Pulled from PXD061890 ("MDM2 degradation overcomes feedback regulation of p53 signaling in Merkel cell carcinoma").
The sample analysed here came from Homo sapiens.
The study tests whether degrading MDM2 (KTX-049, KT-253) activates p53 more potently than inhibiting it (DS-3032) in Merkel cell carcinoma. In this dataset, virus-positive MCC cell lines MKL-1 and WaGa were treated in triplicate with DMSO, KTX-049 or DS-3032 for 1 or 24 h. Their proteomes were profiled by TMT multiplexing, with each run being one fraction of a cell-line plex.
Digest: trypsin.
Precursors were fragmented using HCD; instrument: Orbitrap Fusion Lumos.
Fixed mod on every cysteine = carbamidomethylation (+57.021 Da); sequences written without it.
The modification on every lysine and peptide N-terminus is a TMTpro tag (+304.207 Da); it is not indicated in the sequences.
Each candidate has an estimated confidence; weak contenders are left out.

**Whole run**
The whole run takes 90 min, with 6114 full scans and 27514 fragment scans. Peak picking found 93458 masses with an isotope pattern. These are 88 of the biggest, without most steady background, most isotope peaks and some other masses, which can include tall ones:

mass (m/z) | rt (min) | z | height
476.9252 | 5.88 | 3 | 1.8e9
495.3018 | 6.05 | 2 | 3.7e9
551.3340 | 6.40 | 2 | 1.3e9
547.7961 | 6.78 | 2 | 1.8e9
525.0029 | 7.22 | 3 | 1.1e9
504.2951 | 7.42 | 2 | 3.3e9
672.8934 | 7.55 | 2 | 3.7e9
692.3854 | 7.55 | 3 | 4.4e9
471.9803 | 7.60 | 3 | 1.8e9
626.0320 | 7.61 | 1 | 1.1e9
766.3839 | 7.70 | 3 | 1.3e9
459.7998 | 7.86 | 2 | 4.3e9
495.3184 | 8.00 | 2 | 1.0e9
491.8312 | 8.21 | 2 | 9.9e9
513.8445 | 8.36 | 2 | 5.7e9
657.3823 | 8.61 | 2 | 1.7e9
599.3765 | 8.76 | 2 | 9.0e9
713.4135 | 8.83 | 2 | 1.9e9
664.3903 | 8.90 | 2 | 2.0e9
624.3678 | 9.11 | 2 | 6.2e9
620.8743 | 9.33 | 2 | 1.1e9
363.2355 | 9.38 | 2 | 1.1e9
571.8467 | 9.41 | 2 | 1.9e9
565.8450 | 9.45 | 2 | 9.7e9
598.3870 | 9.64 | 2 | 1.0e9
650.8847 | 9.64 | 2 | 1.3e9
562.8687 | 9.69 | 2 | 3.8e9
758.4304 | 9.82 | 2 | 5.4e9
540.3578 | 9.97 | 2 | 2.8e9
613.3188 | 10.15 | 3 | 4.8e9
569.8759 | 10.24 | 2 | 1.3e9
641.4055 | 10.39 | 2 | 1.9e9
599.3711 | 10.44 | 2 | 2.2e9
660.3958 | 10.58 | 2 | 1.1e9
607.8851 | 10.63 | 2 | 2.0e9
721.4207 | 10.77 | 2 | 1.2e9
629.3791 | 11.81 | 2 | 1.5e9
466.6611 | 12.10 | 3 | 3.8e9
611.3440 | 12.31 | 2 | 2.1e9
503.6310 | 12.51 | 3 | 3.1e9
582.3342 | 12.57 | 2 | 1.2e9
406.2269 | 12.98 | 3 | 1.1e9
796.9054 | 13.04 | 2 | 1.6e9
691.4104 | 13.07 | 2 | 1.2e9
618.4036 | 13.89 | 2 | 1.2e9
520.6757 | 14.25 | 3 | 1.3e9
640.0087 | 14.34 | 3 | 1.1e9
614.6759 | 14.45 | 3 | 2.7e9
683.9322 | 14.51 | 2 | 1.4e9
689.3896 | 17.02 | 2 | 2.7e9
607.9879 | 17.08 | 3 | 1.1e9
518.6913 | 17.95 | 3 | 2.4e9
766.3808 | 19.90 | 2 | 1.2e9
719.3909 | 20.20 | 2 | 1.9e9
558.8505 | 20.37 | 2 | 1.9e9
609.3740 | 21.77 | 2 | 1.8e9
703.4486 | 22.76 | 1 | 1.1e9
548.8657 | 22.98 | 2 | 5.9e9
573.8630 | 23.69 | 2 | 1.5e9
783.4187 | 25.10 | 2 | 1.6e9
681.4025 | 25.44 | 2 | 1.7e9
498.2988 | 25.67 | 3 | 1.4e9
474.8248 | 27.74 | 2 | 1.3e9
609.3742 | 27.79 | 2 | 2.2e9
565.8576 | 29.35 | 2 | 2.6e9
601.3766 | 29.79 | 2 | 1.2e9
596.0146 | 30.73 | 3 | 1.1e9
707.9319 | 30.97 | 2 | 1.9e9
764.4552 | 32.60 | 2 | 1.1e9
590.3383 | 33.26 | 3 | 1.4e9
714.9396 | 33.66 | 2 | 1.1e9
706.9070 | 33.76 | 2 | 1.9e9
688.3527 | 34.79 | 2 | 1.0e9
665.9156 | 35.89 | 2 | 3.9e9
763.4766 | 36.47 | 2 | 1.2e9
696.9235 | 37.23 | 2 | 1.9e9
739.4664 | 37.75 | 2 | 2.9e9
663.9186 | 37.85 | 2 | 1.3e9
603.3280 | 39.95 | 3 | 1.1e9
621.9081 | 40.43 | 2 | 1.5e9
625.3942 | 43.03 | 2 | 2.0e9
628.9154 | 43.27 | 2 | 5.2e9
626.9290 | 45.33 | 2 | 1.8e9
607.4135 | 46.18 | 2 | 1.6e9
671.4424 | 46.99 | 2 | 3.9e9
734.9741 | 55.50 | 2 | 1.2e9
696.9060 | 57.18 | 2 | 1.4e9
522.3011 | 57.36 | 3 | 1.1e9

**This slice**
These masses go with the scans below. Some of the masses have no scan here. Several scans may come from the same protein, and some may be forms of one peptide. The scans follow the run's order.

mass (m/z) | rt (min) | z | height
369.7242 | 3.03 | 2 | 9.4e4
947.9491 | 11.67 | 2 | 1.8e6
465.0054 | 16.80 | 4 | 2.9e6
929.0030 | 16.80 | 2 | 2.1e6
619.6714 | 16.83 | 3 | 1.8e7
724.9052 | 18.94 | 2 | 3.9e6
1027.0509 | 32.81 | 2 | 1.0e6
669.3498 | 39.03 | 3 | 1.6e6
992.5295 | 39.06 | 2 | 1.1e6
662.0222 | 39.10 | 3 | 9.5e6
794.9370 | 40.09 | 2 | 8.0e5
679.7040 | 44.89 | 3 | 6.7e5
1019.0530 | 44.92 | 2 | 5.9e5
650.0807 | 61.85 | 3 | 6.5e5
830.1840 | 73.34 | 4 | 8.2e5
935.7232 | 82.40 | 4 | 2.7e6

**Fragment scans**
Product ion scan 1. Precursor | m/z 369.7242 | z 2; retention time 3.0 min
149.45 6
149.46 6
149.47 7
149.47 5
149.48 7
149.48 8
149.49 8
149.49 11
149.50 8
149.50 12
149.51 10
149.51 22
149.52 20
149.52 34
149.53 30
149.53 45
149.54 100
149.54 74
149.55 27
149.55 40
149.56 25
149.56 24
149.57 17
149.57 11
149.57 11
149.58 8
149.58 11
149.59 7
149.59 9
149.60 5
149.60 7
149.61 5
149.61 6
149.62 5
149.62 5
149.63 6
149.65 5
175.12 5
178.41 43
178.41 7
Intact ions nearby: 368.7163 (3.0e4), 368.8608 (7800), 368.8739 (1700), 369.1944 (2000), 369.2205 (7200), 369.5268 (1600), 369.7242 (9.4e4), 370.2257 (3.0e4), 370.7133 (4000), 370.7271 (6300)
Peptide call: not identified

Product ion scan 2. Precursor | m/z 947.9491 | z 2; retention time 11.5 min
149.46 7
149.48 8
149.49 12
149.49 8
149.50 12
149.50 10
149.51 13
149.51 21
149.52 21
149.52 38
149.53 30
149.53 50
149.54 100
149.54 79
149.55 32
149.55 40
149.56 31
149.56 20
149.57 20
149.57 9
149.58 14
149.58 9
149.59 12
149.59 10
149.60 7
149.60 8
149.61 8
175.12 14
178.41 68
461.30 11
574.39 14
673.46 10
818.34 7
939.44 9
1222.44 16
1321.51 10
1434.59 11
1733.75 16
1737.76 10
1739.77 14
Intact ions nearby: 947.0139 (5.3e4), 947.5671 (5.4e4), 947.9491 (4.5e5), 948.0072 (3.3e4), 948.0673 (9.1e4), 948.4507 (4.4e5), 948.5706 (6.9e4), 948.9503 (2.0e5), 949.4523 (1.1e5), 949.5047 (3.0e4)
Peptide call: GVLVCDECCSVHR (90%)
Source protein: ARF GTPase-activating protein GIT1 (GIT1, Q9Y2X7)
Fragment matches: 1222.44 -> y9; 574.39 -> b3; 175.12 -> y1; 1434.59 -> y11; 461.30 -> b2; 1321.51 -> y10; 673.46 -> b4; 939.44 -> prec-NH3++; 818.34 -> y6

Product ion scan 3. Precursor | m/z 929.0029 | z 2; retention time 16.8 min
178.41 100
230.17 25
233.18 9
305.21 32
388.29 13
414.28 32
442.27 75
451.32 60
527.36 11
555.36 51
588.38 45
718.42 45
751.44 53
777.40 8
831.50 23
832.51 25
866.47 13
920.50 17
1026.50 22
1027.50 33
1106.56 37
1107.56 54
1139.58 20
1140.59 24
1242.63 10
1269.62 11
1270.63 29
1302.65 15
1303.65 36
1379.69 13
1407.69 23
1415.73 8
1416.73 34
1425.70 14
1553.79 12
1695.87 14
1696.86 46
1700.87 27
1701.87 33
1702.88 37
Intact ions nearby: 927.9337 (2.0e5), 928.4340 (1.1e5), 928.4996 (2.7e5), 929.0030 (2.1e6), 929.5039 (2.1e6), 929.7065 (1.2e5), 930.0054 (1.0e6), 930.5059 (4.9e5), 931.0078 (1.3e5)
Peptide call: HLYICDYHK (99%)
Source protein: Histone deacetylase complex subunit SAP30 (SAP30, O75446)
Fragment matches: 442.27 -> b1; 451.32 -> y1; 751.44 -> y3; 555.36 -> b2; 718.42 -> b3; 588.38 -> y2; 1106.56 -> b6; 305.21 -> intact tag; 414.28 -> a1; 1140.59 -> y6 isotope; 831.50 -> b4; 1026.50 -> y5; 1139.58 -> y6; 920.50 -> prec-NH3++; 1302.65 -> y7; 866.47 -> y4; 527.36 -> a2; 1269.62 -> b7; 1415.73 -> y8

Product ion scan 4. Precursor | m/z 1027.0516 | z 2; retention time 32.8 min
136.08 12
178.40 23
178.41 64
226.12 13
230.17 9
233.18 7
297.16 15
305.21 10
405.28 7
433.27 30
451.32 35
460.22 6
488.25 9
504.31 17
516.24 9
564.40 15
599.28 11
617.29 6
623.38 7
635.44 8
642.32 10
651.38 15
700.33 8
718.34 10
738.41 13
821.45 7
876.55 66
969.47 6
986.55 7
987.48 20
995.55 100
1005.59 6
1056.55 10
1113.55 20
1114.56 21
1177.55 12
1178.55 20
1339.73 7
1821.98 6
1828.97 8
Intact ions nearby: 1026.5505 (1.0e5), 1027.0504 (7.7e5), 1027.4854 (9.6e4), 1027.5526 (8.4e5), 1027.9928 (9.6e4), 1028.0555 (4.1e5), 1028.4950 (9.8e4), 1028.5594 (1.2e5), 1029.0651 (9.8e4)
Peptide call: QAFSM[Oxidation]YEPGSALK (99%)
Source protein: ARF GTPase-activating protein GIT1 (GIT1, Q9Y2X7)
Fragment matches: 876.55 -> y6; 451.32 -> y1; 433.27 -> b1; 1114.56 -> b7-CH4SO isotope; 1113.55 -> b7-CH4SO; 504.31 -> b2; 564.40 -> y2; 651.38 -> b3; 738.41 -> b4; 136.08 -> immonium Y; 1177.55 -> b7; 305.21 -> intact tag; 635.44 -> y3; 623.38 -> a3; 405.28 -> a1; 821.45 -> b5-CH4SO; 1005.59 -> y7

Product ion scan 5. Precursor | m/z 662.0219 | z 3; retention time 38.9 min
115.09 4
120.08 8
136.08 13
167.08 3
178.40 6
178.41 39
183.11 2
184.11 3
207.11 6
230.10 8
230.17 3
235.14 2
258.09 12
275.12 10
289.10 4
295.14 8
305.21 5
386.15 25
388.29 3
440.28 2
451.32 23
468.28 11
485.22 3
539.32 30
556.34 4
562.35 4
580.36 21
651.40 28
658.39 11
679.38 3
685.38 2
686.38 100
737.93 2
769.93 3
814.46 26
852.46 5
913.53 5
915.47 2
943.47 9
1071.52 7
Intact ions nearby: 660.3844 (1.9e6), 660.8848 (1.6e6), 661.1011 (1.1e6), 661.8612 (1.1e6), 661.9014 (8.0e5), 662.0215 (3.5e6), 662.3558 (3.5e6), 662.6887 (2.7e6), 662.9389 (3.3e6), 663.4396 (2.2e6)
Peptide call: YAFPCQVYAEK (99%)
Source protein: Transmembrane protein 184A (TMEM184A, Q6ZMB5)
Fragment matches: 686.38 -> b3; 539.32 -> b2; 651.40 -> y3; 814.46 -> y4; 386.15 -> internal-PCQ; 451.32 -> y1; 580.36 -> y2; 136.08 -> immonium Y; 258.09 -> internal-PC; 658.39 -> a3; 468.28 -> b1; 943.47 -> b5; 120.08 -> immonium F; 230.10 -> internal-PC-CO; 1071.52 -> b6; 913.53 -> y5; 305.21 -> intact tag; 562.35 -> y2-H2O; 289.10 -> internal-CQ; 485.22 -> internal-PCQV; 440.28 -> a1; 915.47 -> a5

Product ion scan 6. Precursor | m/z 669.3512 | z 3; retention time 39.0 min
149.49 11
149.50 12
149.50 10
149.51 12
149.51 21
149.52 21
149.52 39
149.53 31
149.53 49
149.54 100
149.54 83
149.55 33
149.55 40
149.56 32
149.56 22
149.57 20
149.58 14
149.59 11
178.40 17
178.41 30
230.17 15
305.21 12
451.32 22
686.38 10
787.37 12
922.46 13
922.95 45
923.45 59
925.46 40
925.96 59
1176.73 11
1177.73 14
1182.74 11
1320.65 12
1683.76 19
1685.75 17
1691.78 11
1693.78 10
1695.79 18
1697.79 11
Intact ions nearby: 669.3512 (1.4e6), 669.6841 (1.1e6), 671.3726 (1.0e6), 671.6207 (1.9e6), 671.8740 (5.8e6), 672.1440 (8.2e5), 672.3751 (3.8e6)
Peptide call: unknown

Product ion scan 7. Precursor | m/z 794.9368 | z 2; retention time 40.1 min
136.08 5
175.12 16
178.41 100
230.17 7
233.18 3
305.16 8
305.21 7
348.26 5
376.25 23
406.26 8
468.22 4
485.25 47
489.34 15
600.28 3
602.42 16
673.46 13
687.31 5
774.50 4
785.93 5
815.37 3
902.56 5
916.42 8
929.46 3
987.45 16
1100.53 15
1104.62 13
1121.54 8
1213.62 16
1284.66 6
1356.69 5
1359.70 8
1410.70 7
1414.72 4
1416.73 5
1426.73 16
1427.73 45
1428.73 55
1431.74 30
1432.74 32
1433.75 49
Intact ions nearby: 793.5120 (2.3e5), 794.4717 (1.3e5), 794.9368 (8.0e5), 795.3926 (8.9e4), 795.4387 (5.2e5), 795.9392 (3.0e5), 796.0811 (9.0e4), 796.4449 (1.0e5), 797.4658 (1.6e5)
Peptide call: ALLATQSDYFR (99%)
Source protein: Kelch-like protein 15 (KLHL15, Q96M94)
Fragment matches: 485.25 -> y3; 376.25 -> b1; 987.45 -> y8; 602.42 -> b3; 175.12 -> y1; 1213.62 -> y10; 489.34 -> b2; 1100.53 -> y9; 673.46 -> b4; 1104.62 -> b8; 305.16 -> y2-NH3; 916.42 -> y7; 305.21 -> intact tag; 136.08 -> immonium Y; 348.26 -> a1; 902.56 -> b6; 785.93 -> prec-H2O++; 687.31 -> y5; 774.50 -> b5; 468.22 -> y3-NH3; 600.28 -> y4; 815.37 -> y6

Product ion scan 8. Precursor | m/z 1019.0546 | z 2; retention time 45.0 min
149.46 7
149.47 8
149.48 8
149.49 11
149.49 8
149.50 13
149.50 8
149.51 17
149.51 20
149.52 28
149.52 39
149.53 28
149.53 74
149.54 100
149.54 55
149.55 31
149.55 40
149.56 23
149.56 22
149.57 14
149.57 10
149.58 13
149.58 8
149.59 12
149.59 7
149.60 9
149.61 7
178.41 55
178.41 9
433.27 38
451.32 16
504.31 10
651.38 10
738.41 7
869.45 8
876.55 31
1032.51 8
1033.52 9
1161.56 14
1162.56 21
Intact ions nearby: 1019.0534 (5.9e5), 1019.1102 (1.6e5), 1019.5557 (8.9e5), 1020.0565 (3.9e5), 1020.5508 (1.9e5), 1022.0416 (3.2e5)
Compared with scan 4, the neutral mass is about 15.99 Da lighter. The peaks in common include that scan's b1, b2, b3, b4, y1 and y6. Shifted by that mass: that scan's b7 to 1161.56.
Peptide call: QAFSMYEPGSALK (99%)
Source protein: ARF GTPase-activating protein GIT1 (GIT1, Q9Y2X7)
Fragment matches: 433.27 -> b1; 876.55 -> y6; 451.32 -> y1; 1161.56 -> b7; 651.38 -> b3; 504.31 -> b2; 1033.52 -> b6 isotope; 1032.51 -> b6; 869.45 -> b5; 738.41 -> b4

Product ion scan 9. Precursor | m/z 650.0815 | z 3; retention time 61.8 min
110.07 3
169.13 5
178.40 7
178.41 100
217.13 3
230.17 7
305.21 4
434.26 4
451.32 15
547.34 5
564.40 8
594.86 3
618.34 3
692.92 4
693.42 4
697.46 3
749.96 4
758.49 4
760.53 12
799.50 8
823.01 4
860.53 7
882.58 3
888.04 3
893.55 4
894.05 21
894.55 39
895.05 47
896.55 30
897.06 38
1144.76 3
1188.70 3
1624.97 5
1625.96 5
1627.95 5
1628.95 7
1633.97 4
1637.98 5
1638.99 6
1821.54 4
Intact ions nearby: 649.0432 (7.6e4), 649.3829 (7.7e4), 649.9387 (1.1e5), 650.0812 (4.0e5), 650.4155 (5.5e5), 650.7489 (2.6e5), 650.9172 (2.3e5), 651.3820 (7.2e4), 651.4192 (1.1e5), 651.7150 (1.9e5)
Peptide call: ELLRPFQPVLK (99%)
Source protein: Transmembrane protein 184A (TMEM184A, Q6ZMB5)
Fragment matches: 896.55 -> b5-NH3; 451.32 -> y1; 760.53 -> y4; 799.50 -> b4-NH3; 564.40 -> y2; 547.34 -> b2; 434.26 -> b1; 305.21 -> intact tag; 693.42 -> b9++ isotope; 692.92 -> b9++; 594.86 -> b7++; 1188.70 -> b7

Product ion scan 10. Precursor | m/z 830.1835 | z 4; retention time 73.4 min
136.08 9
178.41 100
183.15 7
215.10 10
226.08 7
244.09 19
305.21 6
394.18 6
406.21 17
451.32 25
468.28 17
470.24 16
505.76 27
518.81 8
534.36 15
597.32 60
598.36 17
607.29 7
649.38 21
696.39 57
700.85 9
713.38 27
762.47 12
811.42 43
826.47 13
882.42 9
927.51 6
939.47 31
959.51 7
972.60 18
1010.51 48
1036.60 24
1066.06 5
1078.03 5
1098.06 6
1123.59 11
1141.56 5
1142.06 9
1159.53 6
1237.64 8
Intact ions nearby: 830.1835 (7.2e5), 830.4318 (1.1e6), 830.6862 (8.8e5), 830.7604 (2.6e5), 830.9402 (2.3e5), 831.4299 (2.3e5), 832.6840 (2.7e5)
Peptide call: YEVDQALNYFQNVHQQPLLDM[Oxidation]K (99%)
Source protein: Kelch-like protein 15 (KLHL15, Q96M94)
Fragment matches: 597.32 -> b2; 696.39 -> b3; 1010.51 -> b6; 811.42 -> b4; 939.47 -> b5; 713.38 -> y3; 451.32 -> y1; 1036.60 -> y6; 649.38 -> y3-CH4SO; 244.09 -> internal-DQ; 972.60 -> y6-CH4SO; 598.36 -> y2; 468.28 -> b1; 534.36 -> y2-CH4SO; 826.47 -> y4; 762.47 -> y4-CH4SO; 1123.59 -> b7; 215.10 -> internal-VD; 1142.06 -> b16++ isotope; 136.08 -> immonium Y; 518.81 -> y6++; 1237.64 -> b8; 959.51 -> y13++; 305.21 -> intact tag; 1098.06 -> y15++; 394.18 -> internal-HQQ; 927.51 -> y13-CH4SO++; 1141.56 -> b16++; 1066.06 -> y15-CH4SO++

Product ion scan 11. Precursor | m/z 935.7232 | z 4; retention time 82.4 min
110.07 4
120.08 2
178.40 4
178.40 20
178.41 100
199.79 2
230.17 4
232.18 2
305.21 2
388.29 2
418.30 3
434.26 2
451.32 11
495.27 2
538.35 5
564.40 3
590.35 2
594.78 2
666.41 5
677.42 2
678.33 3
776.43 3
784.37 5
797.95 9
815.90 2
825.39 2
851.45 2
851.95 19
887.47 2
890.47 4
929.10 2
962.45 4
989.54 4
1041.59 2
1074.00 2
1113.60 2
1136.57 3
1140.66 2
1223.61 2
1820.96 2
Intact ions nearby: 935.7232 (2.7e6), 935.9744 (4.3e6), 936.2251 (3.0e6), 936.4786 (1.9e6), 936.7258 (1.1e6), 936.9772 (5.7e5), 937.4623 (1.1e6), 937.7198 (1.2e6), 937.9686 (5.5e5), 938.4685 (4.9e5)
Peptide call: EEDFHPELESLDGDLDPGLPSTEDVILK with a sodium ion in place of a proton (+21.982 Da) (unlocalised) (40%)
Source protein: ARF GTPase-activating protein GIT1 (GIT1, Q9Y2X7), if the peptide is right
Fragment matches: 451.32 -> y1; 797.95 -> y12++; 962.45 -> b5; 110.07 -> immonium H; 564.40 -> y2; 678.33 -> b3; 120.08 -> immonium F; 825.39 -> b4; 305.21 -> intact tag; 594.78 -> b7++; 434.26 -> b1; 815.90 -> b11++

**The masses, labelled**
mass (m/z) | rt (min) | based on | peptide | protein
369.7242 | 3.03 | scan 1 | no label | -
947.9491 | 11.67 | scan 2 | GVLVCDECCSVHR | GIT1
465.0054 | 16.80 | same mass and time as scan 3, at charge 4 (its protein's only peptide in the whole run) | HLYICDYHK | SAP30 (rests on one peptide)
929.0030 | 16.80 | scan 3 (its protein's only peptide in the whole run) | HLYICDYHK | SAP30 (rests on one peptide)
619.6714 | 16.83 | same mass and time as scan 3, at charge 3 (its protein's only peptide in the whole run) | HLYICDYHK | SAP30 (rests on one peptide)
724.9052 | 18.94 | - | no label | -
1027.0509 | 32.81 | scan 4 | QAFSM[Oxidation]YEPGSALK | GIT1
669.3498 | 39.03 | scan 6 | no label | -
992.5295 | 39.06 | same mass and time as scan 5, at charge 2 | YAFPCQVYAEK | TMEM184A
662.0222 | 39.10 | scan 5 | YAFPCQVYAEK | TMEM184A
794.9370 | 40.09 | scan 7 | ALLATQSDYFR | KLHL15
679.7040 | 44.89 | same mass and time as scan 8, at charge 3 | QAFSMYEPGSALK | GIT1
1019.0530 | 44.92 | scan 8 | QAFSMYEPGSALK | GIT1
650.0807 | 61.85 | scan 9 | ELLRPFQPVLK | TMEM184A
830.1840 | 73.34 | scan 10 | YEVDQALNYFQNVHQQPLLDM[Oxidation]K | KLHL15
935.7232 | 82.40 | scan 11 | EEDFHPELESLDGDLDPGLPSTEDVILK and a sodium ion in place of a proton (+21.982 Da), position not fixed by the fragments (only a guess) | GIT1, if the peptide is right

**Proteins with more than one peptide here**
- Scans 2, 4 and 8: 2 peptides of ARF GTPase-activating protein GIT1 (GIT1, Q9Y2X7). These scans cover residues 27-39 and 505-517 of its 761 residues. Scan 11 may belong here too.
- Scans 5 and 9: 2 peptides of Transmembrane protein 184A (TMEM184A, Q6ZMB5). These scans cover residues 247-257 and 322-332 of its 413 residues.
- Scans 7 and 10: 2 peptides of Kelch-like protein 15 (KLHL15, Q96M94). These scans cover residues 47-57 and 250-271 of its 604 residues.